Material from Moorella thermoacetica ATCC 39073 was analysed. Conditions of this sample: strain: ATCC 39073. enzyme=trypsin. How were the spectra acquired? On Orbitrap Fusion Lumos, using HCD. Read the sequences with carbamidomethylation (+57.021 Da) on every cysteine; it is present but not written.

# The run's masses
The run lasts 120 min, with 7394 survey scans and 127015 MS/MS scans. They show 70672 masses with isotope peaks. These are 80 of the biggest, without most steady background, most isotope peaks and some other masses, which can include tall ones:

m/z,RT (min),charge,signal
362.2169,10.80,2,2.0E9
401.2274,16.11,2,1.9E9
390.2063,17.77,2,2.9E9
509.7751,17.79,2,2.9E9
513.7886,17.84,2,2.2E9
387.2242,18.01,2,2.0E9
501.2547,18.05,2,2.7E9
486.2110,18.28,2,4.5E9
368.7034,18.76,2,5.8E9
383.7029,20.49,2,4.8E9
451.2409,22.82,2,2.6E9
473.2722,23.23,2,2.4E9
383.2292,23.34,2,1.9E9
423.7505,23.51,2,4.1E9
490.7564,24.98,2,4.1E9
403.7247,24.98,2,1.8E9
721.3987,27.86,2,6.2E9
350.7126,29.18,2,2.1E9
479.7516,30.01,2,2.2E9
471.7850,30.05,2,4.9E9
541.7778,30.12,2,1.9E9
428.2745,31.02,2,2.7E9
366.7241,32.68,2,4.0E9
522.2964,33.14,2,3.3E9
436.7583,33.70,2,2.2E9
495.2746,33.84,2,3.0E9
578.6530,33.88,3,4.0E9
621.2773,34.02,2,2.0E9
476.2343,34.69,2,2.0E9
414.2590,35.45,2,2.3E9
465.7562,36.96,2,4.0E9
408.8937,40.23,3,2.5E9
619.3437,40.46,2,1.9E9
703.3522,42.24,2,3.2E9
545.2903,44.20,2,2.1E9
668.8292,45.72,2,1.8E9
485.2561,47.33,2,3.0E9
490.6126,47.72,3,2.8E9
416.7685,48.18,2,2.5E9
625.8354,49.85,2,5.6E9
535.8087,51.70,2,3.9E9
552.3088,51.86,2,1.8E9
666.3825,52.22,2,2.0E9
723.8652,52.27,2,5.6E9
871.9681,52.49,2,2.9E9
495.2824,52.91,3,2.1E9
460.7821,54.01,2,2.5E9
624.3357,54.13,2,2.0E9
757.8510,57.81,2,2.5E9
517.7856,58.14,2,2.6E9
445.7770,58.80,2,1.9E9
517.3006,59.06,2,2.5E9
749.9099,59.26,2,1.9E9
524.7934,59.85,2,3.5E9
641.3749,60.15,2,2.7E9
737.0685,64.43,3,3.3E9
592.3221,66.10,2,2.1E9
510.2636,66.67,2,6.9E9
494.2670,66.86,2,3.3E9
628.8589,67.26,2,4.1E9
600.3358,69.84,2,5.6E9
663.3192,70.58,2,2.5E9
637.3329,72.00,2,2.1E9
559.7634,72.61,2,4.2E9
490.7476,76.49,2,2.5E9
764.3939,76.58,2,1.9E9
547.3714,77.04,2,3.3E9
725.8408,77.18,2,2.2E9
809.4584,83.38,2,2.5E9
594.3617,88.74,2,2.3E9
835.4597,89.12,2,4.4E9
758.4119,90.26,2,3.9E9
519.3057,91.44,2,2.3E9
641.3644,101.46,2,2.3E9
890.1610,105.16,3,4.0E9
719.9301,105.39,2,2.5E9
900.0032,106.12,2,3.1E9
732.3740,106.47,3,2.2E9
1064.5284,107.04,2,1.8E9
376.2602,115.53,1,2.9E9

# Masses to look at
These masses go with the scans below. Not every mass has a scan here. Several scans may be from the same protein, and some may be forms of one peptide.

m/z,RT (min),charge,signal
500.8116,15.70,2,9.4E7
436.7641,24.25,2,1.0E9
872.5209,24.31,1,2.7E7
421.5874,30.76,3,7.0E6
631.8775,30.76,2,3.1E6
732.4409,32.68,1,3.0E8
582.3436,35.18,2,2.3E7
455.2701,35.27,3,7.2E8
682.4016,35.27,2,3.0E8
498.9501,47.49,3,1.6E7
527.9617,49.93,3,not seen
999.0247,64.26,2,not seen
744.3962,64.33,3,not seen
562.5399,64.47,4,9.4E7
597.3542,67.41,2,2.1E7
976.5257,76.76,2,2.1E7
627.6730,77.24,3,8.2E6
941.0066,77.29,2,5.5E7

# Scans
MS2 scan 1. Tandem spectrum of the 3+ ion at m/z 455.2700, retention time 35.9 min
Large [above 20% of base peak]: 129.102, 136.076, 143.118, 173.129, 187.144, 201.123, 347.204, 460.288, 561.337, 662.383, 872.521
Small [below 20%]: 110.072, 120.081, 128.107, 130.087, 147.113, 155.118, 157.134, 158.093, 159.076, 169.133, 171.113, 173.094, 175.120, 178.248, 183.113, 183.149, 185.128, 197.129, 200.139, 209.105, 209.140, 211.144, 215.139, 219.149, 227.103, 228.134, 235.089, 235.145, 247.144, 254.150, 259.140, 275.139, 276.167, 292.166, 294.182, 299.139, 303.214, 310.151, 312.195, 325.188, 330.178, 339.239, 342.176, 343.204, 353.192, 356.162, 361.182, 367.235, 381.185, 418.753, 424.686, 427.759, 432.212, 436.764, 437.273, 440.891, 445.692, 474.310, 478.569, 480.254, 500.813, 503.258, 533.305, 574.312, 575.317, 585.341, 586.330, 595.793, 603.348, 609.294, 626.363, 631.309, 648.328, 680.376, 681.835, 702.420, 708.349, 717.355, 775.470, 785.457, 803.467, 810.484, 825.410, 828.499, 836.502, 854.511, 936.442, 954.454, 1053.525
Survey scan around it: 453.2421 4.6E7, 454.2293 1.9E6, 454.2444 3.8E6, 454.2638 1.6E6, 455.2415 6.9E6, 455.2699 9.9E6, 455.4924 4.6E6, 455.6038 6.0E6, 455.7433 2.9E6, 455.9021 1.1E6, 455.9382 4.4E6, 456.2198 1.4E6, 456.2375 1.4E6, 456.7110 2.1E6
Fragment ions: 175.120 is y1, 276.167 is y2, 347.204 is y3, 460.288 is y4, 561.337 is y5, 662.383 is y6, 775.470 is y7, 872.521 is y8, 436.764 is y8^2+, 500.813 is y9^2+, 201.123 is b2, 702.420 is b6, 803.467 is b7, 158.093 is y1-17, 259.140 is y2-17, 330.178 is y3-17, 854.511 is y8-18, 427.759 is y8-18^2+, 183.113 is b2-18, 343.204 is b6-17^2+, 785.457 is b7-18, 173.129 is a2, 157.134 is int LA-28, 173.094 is int AT, 183.149 is int PI-28, 185.128 is int LA, 187.144 is int IT-28, 197.129 is int IT-18, 211.144 is int PI, 215.139 is int IT, 292.166 is int YK, 294.182 is int PIT-18, 312.195 is int PIT, 339.239 is int KPI, 136.076 is imm Y
ID: TVYKPITTLATR
P(correct): 0.99

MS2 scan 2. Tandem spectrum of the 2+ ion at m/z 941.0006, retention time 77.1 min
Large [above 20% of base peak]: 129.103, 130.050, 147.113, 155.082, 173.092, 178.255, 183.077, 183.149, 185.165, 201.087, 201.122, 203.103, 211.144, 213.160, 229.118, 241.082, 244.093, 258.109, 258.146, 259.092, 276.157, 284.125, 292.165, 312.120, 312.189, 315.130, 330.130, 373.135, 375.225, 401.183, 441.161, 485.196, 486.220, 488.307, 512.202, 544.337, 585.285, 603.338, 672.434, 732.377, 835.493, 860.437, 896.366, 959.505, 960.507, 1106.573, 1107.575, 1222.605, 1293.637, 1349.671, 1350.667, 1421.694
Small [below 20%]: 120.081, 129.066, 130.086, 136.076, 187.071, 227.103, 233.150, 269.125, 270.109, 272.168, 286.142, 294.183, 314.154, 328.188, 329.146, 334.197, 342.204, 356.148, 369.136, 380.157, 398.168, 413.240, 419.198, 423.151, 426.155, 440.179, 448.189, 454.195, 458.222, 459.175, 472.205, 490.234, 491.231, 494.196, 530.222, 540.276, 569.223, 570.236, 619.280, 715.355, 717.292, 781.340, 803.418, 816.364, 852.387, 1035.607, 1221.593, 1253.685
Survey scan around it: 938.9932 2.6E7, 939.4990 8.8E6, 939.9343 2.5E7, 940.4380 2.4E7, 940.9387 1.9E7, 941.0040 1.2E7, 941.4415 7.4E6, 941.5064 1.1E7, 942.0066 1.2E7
Fragment ions: 233.150 is y2, 334.197 is y3, 544.337 is y5, 672.434 is y6, 835.493 is y7, 1035.607 is y9, 1253.685 is y11, 213.160 is b2, 342.204 is b3, 715.355 is b7, 185.165 is a2, 136.076 is imm Y
ID: IVEGTQSMTVYKPITTL
P(correct): 0.90

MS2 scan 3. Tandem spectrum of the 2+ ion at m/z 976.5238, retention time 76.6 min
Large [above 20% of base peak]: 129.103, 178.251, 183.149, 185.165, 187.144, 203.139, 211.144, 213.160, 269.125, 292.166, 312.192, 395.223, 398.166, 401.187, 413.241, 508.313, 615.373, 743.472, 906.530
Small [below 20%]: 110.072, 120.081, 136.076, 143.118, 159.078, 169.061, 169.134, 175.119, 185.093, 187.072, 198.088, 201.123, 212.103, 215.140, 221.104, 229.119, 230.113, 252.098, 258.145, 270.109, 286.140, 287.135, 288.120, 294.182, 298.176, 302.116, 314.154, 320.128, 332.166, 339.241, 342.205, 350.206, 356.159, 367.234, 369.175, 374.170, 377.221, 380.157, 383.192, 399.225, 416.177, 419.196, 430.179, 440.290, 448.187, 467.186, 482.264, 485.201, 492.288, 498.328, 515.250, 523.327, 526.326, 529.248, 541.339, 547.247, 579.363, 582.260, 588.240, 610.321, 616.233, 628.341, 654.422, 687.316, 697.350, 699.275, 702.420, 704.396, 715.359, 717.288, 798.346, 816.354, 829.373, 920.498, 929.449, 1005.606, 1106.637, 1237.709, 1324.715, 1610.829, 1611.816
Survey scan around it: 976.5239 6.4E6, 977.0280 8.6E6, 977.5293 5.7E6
Relative to scan 2, this peptide measures about 71.05 Da heavier. Recurring here: that scan's b2, b3 and b7. Shifted by that mass: that scan's y5 to 615.373 (y6 here), y6 to 743.472 (y7 here), y7 to 906.530 (y8 here), y9 to 1106.637 (y10 here), y11 to 1324.715 (y12 here).
Fragment ions: 203.139 is y2, 615.373 is y6, 743.472 is y7, 906.530 is y8, 1005.606 is y9, 1106.637 is y10, 1237.709 is y11, 1324.715 is y12, 1610.829 is y15, 213.160 is b2, 342.205 is b3, 399.225 is b4, 628.341 is b6, 715.359 is b7, 482.264 is b5-18, 610.321 is b6-18, 697.350 is b7-18, 829.373 is b8-17, 929.449 is b9-18, 185.165 is a2, 269.125 is int GTQ-18, 270.109 is int EGT-18, 286.140 is int VEG, 287.135 is int GTQ, 288.120 is int EGT, 294.182 is int PIT-18, 302.116 is int SMT-18, 312.192 is int PIT, 314.154 is int MTV-18, 320.128 is int SMT, 332.166 is int MTV, 339.241 is int KPI, 374.170 is int GTQS, 413.241 is int PITT, 416.177 is int EGTQ, 419.196 is int SMTV, 440.290 is int KPIT, 448.187 is int TQSM, 526.326 is int PITTL, 136.076 is imm Y
ID: IVEGTQSMTVYKPITTLA
P(correct): 0.99

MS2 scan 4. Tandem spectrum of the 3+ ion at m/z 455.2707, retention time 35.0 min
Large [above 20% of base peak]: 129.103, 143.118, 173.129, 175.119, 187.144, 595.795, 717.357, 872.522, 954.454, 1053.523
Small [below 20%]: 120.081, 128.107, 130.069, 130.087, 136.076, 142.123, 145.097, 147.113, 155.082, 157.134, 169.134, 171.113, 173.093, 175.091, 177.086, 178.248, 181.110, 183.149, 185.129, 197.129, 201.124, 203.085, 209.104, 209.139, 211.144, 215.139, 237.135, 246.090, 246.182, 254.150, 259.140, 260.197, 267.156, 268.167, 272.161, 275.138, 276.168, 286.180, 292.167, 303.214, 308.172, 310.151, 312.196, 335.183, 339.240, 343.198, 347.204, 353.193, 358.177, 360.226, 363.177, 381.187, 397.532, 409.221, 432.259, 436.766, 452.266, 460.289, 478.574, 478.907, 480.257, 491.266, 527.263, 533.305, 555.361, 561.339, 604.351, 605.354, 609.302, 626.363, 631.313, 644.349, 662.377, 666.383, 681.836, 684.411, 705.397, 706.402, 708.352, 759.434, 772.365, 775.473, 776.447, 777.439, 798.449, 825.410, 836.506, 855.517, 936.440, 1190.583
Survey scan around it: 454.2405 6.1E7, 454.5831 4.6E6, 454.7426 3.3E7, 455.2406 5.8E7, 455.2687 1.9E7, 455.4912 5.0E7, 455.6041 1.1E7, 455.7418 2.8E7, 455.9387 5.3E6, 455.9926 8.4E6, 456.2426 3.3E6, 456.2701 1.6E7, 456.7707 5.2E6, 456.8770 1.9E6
Same precursor as scan 1. Shared peaks include scan 1's y2, y3, y4, y5, y6, y7, y8 and y8^2+.
Fragment ions: 175.119 is y1, 276.168 is y2, 347.204 is y3, 460.289 is y4, 561.339 is y5, 662.377 is y6, 775.473 is y7, 872.522 is y8, 436.766 is y8^2+, 201.124 is b2, 259.140 is y2-17, 684.411 is b6-18, 343.198 is b6-17^2+, 173.129 is a2, 339.240 is int KPI, 136.076 is imm Y
ID: TVYKPITTLATR
P(correct): 0.99

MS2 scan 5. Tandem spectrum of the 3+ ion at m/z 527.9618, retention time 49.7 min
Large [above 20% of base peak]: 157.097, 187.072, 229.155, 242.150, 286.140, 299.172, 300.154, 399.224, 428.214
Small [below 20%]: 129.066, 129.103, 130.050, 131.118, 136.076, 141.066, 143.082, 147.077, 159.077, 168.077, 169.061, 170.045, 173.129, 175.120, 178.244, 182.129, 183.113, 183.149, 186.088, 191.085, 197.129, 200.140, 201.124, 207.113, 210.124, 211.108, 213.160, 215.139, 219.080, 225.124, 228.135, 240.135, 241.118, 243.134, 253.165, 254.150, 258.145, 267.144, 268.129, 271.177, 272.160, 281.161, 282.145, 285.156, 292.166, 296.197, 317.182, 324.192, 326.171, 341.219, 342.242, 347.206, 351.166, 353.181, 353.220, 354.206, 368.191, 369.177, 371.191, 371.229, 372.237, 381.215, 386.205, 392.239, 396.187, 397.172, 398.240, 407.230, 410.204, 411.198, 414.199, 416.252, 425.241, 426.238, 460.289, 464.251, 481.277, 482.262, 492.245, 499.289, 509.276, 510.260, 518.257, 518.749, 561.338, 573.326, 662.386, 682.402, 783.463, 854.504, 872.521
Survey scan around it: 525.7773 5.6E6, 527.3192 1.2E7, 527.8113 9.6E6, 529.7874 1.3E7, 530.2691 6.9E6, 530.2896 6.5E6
Fragment ions: 175.120 is y1, 347.206 is y3, 460.289 is y4, 561.338 is y5, 662.386 is y6, 872.521 is y8, 682.402 is y12^2+, 219.080 is b2, 854.504 is y8-18, 191.085 is a2, 136.076 is imm Y
ID: SMTVYKPITTLATR
P(correct): 0.45
Alternative assignments: none of these 0.55

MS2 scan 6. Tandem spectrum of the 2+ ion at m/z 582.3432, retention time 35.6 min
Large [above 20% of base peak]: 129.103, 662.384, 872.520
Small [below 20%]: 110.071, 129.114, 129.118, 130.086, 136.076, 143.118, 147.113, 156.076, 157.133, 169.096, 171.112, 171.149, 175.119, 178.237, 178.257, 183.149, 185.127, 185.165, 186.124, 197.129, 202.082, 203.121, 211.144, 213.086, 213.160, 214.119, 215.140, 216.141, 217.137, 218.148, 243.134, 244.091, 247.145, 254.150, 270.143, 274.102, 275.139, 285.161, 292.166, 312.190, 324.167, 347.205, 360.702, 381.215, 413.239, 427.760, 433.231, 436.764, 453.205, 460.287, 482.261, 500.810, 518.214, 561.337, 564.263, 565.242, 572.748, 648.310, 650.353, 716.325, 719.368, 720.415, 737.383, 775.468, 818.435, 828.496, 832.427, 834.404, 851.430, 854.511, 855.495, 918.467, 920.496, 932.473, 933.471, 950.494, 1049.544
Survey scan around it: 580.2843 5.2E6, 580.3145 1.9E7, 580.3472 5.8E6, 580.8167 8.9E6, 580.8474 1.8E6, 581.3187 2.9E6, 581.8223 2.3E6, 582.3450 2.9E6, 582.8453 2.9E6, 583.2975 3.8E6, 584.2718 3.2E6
Relative to scan 1, this peptide measures about 200.12 Da lighter. The peaks in common include that scan's y3, y4, y5, y6, y7, y8, y8^2+ and y9^2+.
Fragment ions: 175.119 is y1, 347.205 is y3, 460.287 is y4, 561.337 is y5, 662.384 is y6, 775.468 is y7, 872.520 is y8, 436.764 is y8^2+, 500.810 is y9^2+, 292.166 is b2, 854.511 is y8-18, 855.495 is y8-17, 427.760 is y8-18^2+, 275.139 is b2-17, 157.133 is int LA-28, 183.149 is int PI-28, 185.127 is int LA, 197.129 is int IT-18, 211.144 is int PI, 215.140 is int IT, 312.190 is int PIT, 413.239 is int PITT, 129.114 is imm R, 136.076 is imm Y
ID: YKPITTLATR
P(correct): 0.99

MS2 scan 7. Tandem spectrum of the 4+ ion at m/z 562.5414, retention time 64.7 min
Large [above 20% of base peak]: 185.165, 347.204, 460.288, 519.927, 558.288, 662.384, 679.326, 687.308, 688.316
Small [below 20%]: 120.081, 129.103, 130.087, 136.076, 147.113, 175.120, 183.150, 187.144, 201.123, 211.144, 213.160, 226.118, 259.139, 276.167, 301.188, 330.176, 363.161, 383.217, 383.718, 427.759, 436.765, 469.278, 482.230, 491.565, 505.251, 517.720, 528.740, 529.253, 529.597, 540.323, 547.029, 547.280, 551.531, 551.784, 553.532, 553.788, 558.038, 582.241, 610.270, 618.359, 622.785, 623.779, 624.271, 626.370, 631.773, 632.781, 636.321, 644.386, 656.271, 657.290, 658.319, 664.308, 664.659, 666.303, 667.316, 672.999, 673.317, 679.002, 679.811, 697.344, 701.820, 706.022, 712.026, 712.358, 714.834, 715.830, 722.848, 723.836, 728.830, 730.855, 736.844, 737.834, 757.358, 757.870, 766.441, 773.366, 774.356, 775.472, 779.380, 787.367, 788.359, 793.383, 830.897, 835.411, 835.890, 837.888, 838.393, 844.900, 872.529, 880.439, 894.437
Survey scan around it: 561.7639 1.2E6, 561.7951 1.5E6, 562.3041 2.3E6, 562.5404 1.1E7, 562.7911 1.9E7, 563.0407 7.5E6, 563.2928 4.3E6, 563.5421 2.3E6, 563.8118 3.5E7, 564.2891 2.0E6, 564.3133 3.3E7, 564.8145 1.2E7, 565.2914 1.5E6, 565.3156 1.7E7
Fragment ions: 175.120 is y1, 276.167 is y2, 347.204 is y3, 460.288 is y4, 662.384 is y6, 775.472 is y7, 872.529 is y8, 436.765 is y8^2+, 679.002 is y18^3+, 712.026 is y19^3+, 213.160 is b2, 688.316 is b12^2+, 736.844 is b13^2+, 793.383 is b14^2+, 894.437 is b16^2+, 259.139 is y2-17, 330.176 is y3-17, 427.759 is y8-18^2+, 679.811 is b12-17^2+, 185.165 is a2, 558.038 is precursor-18^4+, 558.288 is precursor-17^4+, 183.150 is int PI-28, 201.123 is int TV, 211.144 is int PI, 136.076 is imm Y, 712.358 is y19^3+ M+1
ID: IVEGTQSMTVYKPITTLATR with a potassium ion in place of a proton (+37.956 Da); the site is not settled
P(correct): 0.40
Alternative assignments: none of these 0.60

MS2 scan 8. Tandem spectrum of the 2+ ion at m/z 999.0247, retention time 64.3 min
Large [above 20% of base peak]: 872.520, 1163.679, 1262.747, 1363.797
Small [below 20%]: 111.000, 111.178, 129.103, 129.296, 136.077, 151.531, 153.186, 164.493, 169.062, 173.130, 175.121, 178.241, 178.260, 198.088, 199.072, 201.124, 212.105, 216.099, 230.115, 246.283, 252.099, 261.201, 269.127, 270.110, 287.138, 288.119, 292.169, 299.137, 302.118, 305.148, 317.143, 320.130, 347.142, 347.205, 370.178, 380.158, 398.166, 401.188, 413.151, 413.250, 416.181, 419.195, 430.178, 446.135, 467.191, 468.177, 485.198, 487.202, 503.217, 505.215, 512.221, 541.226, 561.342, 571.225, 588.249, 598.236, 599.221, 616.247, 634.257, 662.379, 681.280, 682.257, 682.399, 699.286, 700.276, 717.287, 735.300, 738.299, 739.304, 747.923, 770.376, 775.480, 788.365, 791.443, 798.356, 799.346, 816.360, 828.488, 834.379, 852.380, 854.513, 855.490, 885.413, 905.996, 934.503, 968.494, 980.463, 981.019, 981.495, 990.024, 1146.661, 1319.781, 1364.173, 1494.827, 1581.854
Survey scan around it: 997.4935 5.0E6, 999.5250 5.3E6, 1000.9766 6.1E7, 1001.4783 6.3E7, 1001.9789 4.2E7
Relative to scan 4, the neutral mass is about 633.24 Da heavier. The peaks in common include that scan's y1, y3, y5, y6, y7 and y8. Shifted by that mass: scan 4's b2 to 834.379 (b8 here).
Fragment ions: 175.121 is y1, 347.205 is y3, 561.342 is y5, 662.379 is y6, 775.480 is y7, 872.520 is y8, 1163.679 is y10, 1262.747 is y11, 1363.797 is y12, 682.399 is y12^2+, 1494.827 is y13, 747.923 is y13^2+, 1581.854 is y14, 791.443 is y14^2+, 905.996 is y16^2+, 934.503 is y17^2+, 288.119 is b3, 416.181 is b4, 503.217 is b5, 634.257 is b6, 735.300 is b7, 834.379 is b8, 854.513 is y8-18, 855.490 is y8-17, 1146.661 is y10-17, 169.062 is b2-18, 270.110 is b3-18, 398.166 is b4-18, 485.198 is b5-18, 616.247 is b6-18, 717.287 is b7-18, 816.360 is b8-18, 990.024 is precursor-18^2+, 173.130 is int TV-28, 198.088 is int QS-18, 201.124 is int TV, 212.105 is int TQ-18, 216.099 is int QS, 230.115 is int TQ, 269.127 is int GTQ-18, 287.138 is int GTQ, 292.169 is int YK, 302.118 is int SMT-18, 320.130 is int SMT, 347.142 is int QSM, 419.195 is int SMTV, 136.077 is imm Y
ID: EGTQSMTVYKPITTLATR
P(correct): 0.99

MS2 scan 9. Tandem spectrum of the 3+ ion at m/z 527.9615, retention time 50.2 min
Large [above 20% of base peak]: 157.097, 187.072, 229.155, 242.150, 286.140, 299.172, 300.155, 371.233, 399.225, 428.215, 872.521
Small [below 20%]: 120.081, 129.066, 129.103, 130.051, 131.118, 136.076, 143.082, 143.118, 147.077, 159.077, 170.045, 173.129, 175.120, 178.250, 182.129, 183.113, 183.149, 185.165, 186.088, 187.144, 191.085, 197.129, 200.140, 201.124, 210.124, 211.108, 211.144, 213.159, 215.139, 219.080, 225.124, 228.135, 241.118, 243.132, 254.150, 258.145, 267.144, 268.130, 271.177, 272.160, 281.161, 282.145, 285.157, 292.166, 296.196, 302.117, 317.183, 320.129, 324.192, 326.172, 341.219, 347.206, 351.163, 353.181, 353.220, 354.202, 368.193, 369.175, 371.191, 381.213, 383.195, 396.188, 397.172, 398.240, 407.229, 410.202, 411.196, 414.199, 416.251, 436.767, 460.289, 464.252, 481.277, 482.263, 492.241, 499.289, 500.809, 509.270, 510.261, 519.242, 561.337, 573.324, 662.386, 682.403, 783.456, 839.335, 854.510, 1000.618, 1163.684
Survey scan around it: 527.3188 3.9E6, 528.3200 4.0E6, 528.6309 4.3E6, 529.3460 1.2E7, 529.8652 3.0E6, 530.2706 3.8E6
Relative to scan 4, the neutral mass is about 218.07 Da heavier. Shared peaks include scan 4's y1, y3, y4, y5, y6, y8 and y8^2+.
Fragment ions: 175.120 is y1, 347.206 is y3, 460.289 is y4, 561.337 is y5, 662.386 is y6, 872.521 is y8, 436.767 is y8^2+, 1000.618 is y9, 500.809 is y9^2+, 1163.684 is y10, 682.403 is y12^2+, 219.080 is b2, 320.129 is b3, 854.510 is y8-18, 302.117 is b3-18, 191.085 is a2, 136.076 is imm Y
ID: SMTVYKPITTLATR
P(correct): 0.90

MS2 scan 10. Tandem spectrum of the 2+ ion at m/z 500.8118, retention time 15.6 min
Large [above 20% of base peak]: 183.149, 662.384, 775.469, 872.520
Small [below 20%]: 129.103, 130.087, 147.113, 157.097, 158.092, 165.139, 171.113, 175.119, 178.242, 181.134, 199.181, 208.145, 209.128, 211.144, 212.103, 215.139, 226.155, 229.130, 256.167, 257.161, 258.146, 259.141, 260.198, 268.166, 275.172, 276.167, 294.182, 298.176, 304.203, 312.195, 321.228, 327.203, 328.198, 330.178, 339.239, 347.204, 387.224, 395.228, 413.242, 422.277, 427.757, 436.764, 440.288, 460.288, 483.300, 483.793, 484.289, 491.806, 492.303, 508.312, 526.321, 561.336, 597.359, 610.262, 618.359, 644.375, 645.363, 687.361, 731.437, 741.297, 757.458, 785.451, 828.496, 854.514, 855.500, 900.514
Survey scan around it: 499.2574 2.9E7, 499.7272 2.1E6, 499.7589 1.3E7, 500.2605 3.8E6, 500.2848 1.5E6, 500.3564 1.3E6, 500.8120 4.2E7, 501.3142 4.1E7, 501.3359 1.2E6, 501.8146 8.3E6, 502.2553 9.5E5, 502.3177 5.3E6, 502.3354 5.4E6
Against scan 6, this peptide measures about 163.06 Da lighter. Shared peaks include scan 6's y1, y3, y4, y5, y6, y7, y8 and y8^2+.
Fragment ions: 175.119 is y1, 276.167 is y2, 347.204 is y3, 460.288 is y4, 561.336 is y5, 662.384 is y6, 775.469 is y7, 872.520 is y8, 436.764 is y8^2+, 226.155 is b2, 339.239 is b3, 440.288 is b4, 158.092 is y1-17, 259.141 is y2-17, 330.178 is y3-17, 644.375 is y6-18, 645.363 is y6-17, 757.458 is y7-18, 854.514 is y8-18, 855.500 is y8-17, 427.757 is y8-18^2+, 208.145 is b2-18, 209.128 is b2-17, 321.228 is b3-18, 422.277 is b4-18, 491.806 is precursor-18^2+, 492.303 is precursor-17^2+, 183.149 is int PI-28, 211.144 is int PI, 215.139 is int IT, 387.224 is int TTLA, 413.242 is int PITT, 526.321 is int PITTL, 597.359 is int PITTLA
ID: KPITTLATR
P(correct): 0.99

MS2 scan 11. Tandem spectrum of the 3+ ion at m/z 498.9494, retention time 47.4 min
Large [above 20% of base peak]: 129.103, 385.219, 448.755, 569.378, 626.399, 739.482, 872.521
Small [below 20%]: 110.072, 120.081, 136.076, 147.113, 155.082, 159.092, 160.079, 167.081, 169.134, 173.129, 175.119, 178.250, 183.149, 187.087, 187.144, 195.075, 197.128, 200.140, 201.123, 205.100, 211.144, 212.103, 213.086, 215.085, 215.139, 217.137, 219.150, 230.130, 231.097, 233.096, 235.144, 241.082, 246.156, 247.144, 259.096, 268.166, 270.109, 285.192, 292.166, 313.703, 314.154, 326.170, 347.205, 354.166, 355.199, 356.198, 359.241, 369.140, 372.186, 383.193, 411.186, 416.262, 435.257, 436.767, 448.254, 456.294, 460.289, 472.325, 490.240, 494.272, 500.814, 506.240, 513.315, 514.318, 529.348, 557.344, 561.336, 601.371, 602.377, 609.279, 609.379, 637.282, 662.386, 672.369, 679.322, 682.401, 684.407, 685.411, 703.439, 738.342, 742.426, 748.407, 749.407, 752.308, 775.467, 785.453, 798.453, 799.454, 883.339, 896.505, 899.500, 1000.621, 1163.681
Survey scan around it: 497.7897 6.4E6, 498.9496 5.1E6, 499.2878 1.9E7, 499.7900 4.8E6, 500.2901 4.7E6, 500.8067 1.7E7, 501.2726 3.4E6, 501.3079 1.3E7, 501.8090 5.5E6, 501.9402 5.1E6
Against scan 9, the neutral mass is about 87.04 Da lighter. The peaks in common include that scan's y5, y6, y8, y8^2+, y9, y9^2+, y10 and y12^2+. Shifted by that mass: scan 9's b3 to 233.096 (b2 here).
Fragment ions: 175.119 is y1, 347.205 is y3, 460.289 is y4, 561.336 is y5, 662.386 is y6, 775.467 is y7, 872.521 is y8, 436.767 is y8^2+, 1000.621 is y9, 500.814 is y9^2+, 1163.681 is y10, 682.401 is y12^2+, 233.096 is b2, 215.085 is b2-18, 314.154 is b3-18, 205.100 is a2, 136.076 is imm Y
ID: MTVYKPITTLATR
P(correct): 0.99

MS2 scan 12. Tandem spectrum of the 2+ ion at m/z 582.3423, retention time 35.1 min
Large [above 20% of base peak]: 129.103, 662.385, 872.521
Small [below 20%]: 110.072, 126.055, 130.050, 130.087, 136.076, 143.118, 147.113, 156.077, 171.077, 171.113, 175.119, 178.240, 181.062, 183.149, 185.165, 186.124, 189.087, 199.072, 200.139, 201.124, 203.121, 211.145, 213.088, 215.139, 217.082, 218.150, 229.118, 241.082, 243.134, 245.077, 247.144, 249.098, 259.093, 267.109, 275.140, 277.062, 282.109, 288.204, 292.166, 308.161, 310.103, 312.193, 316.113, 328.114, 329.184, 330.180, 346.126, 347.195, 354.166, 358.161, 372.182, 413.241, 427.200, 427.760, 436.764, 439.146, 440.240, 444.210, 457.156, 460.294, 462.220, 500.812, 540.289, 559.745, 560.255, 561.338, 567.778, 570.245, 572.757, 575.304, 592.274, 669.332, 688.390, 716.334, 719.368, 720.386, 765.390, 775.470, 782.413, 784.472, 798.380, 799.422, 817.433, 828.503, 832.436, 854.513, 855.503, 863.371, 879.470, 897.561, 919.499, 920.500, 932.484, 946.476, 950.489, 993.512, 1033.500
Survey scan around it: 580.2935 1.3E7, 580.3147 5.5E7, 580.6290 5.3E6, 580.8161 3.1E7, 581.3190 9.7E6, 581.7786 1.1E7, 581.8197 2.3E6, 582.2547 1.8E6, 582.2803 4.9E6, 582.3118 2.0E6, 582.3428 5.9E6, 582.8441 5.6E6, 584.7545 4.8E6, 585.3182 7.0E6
Same precursor as scan 6. Recurring here: that scan's b2, y1, y5, y6, y7, y8, y8^2+ and y9^2+.
Fragment ions: 175.119 is y1, 561.338 is y5, 662.385 is y6, 775.470 is y7, 872.521 is y8, 436.764 is y8^2+, 500.812 is y9^2+, 292.166 is b2, 330.180 is y3-17, 854.513 is y8-18, 855.503 is y8-17, 427.760 is y8-18^2+, 275.140 is b2-17, 312.193 is int PIT, 413.241 is int PITT, 136.076 is imm Y
ID: YKPITTLATR
P(correct): 0.99

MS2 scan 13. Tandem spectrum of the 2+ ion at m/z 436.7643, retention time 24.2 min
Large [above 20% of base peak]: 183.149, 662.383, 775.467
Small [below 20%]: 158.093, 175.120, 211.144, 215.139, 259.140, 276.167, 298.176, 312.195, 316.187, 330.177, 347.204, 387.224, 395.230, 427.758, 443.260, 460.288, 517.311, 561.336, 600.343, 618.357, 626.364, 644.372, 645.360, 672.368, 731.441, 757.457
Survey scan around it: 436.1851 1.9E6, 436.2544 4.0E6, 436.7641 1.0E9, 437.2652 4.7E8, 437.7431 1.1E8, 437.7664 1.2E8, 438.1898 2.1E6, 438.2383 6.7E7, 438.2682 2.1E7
Relative to scan 10, this peptide measures about 128.10 Da lighter. The peaks in common include scan 10's y1, y2, y3, y4, y5, y6 and y7. Moved by the same mass: that scan's b3 to 211.144 (b2 here), b4 to 312.195 (b3 here).
Fragment ions: 175.120 is y1, 276.167 is y2, 347.204 is y3, 460.288 is y4, 561.336 is y5, 662.383 is y6, 775.467 is y7, 211.144 is b2, 312.195 is b3, 158.093 is y1-17, 259.140 is y2-17, 330.177 is y3-17, 443.260 is y4-17, 644.372 is y6-18, 645.360 is y6-17, 757.457 is y7-18, 395.230 is b4-18, 183.149 is a2, 427.758 is precursor-18^2+, 215.139 is int IT, 298.176 is int ITT-18, 316.187 is int ITT, 387.224 is int TTLA
ID: PITTLATR
P(correct): 0.99

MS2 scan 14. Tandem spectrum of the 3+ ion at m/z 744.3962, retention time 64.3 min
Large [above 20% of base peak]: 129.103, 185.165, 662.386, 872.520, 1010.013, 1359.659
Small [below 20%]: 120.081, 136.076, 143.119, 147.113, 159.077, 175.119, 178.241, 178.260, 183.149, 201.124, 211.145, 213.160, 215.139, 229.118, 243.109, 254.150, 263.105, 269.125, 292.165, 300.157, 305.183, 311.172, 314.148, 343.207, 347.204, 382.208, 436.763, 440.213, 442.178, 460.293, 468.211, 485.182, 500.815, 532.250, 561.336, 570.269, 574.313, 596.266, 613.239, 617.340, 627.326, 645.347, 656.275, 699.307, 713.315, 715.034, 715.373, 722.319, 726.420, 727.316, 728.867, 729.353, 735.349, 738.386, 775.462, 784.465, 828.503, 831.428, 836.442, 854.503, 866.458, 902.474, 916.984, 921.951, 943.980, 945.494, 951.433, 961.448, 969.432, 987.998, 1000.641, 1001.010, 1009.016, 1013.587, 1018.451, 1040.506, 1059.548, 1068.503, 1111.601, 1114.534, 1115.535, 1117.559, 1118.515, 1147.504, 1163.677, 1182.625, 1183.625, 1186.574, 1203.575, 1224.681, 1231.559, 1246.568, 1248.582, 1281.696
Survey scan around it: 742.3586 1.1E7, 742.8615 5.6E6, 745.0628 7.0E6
Fragment ions: -
ID: no peptide assigned

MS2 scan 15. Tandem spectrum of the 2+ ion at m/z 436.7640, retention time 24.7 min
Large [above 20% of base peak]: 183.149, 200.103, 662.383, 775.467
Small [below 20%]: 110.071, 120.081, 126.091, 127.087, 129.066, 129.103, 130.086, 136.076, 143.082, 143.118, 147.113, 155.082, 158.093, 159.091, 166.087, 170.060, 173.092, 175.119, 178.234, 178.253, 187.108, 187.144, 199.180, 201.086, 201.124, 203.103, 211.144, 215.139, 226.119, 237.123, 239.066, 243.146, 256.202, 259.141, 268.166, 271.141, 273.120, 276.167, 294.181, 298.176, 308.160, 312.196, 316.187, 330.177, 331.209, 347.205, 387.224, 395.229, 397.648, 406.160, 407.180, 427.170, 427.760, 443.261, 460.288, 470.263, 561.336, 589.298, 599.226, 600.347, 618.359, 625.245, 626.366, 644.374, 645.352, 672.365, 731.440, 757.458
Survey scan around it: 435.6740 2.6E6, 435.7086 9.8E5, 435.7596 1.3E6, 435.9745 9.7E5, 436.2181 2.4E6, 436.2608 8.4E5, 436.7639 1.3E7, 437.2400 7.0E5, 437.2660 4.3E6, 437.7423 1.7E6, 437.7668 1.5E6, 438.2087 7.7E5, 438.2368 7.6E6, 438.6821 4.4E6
Same precursor as scan 13 and at about the same time. Recurring here: that scan's b2, y1, y2, y3, y4, y5, y6 and y7.
Fragment ions: 175.119 is y1, 276.167 is y2, 347.205 is y3, 460.288 is y4, 561.336 is y5, 662.383 is y6, 775.467 is y7, 211.144 is b2, 158.093 is y1-17, 259.141 is y2-17, 330.177 is y3-17, 443.261 is y4-17, 644.374 is y6-18, 645.352 is y6-17, 757.458 is y7-18, 294.181 is b3-18, 395.229 is b4-18, 183.149 is a2, 427.760 is precursor-18^2+, 155.082 is int AT-18, 173.092 is int AT, 187.144 is int IT-28, 203.103 is int TT, 215.139 is int IT, 298.176 is int ITT-18, 316.187 is int ITT, 387.224 is int TTLA
ID: PITTLATR
P(correct): 0.99

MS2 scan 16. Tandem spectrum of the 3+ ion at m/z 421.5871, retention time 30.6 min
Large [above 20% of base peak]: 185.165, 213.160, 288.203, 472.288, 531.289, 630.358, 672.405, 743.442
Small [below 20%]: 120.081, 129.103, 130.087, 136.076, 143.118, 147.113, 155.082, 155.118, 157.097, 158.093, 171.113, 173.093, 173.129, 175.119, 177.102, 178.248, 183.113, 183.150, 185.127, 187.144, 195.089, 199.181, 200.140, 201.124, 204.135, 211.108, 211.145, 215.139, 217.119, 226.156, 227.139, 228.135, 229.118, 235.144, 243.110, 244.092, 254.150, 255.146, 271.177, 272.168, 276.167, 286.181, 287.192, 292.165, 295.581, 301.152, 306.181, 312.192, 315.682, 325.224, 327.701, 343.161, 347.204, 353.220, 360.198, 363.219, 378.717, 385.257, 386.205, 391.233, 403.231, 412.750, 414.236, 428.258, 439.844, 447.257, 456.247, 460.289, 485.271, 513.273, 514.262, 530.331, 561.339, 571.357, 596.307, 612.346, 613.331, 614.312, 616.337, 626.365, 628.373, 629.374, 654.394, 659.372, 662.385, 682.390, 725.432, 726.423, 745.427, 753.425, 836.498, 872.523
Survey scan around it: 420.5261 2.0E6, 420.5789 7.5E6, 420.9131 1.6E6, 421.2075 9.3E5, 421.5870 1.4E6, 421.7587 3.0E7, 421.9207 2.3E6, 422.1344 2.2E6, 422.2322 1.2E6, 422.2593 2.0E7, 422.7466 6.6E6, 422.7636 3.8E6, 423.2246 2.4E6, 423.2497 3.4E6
Against scan 6, this peptide measures about 99.07 Da heavier. Recurring here: scan 6's y1, y3, y4, y5, y6 and y8. Moved by the same mass: scan 6's b2 to 391.233 (b3 here).
Fragment ions: 175.119 is y1, 276.167 is y2, 347.204 is y3, 460.289 is y4, 561.339 is y5, 662.385 is y6, 872.523 is y8, 391.233 is b3, 158.093 is y1-17, 272.168 is y5-18^2+, 235.144 is a2, 136.076 is imm Y
ID: VYKPITTLATR
P(correct): 0.85
Alternative assignments: none of these 0.15

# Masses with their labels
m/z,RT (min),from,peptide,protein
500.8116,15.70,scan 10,KPITTLATR,D-xylose-binding periplasmic protein (Q2RGX1)
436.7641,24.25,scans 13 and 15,PITTLATR,D-xylose-binding periplasmic protein (Q2RGX1)
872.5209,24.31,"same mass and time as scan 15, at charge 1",PITTLATR,D-xylose-binding periplasmic protein (Q2RGX1)
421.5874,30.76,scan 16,VYKPITTLATR,D-xylose-binding periplasmic protein (Q2RGX1)
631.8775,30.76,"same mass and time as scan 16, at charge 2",VYKPITTLATR,D-xylose-binding periplasmic protein (Q2RGX1)
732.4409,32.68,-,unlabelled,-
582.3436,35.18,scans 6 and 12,YKPITTLATR,D-xylose-binding periplasmic protein (Q2RGX1)
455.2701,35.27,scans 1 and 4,TVYKPITTLATR,D-xylose-binding periplasmic protein (Q2RGX1)
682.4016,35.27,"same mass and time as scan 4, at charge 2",TVYKPITTLATR,D-xylose-binding periplasmic protein (Q2RGX1)
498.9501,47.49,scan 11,MTVYKPITTLATR,D-xylose-binding periplasmic protein (Q2RGX1)
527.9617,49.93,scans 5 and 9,SMTVYKPITTLATR,D-xylose-binding periplasmic protein (Q2RGX1)
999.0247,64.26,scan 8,EGTQSMTVYKPITTLATR,D-xylose-binding periplasmic protein (Q2RGX1)
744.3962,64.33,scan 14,unlabelled,-
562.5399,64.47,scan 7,IVEGTQSMTVYKPITTLATR with a potassium ion in place of a proton (+37.956 Da) (unlocalised) (only a guess),"D-xylose-binding periplasmic protein (Q2RGX1), if the peptide is right"
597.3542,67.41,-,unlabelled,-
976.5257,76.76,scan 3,IVEGTQSMTVYKPITTLA,D-xylose-binding periplasmic protein (Q2RGX1)
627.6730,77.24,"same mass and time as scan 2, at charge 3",IVEGTQSMTVYKPITTL,D-xylose-binding periplasmic protein (Q2RGX1)
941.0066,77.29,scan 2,IVEGTQSMTVYKPITTL,D-xylose-binding periplasmic protein (Q2RGX1)

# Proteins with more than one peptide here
- Scans 1, 2, 3, 4, 6, 8, 9, 10, 11, 12, 13, 15 and 16: 10 peptides of D-xylose-binding periplasmic protein (Moth_2022, Q2RGX1). These scans cover residues 277-296 of its 381 residues. Scans 5 and 7 may belong here too.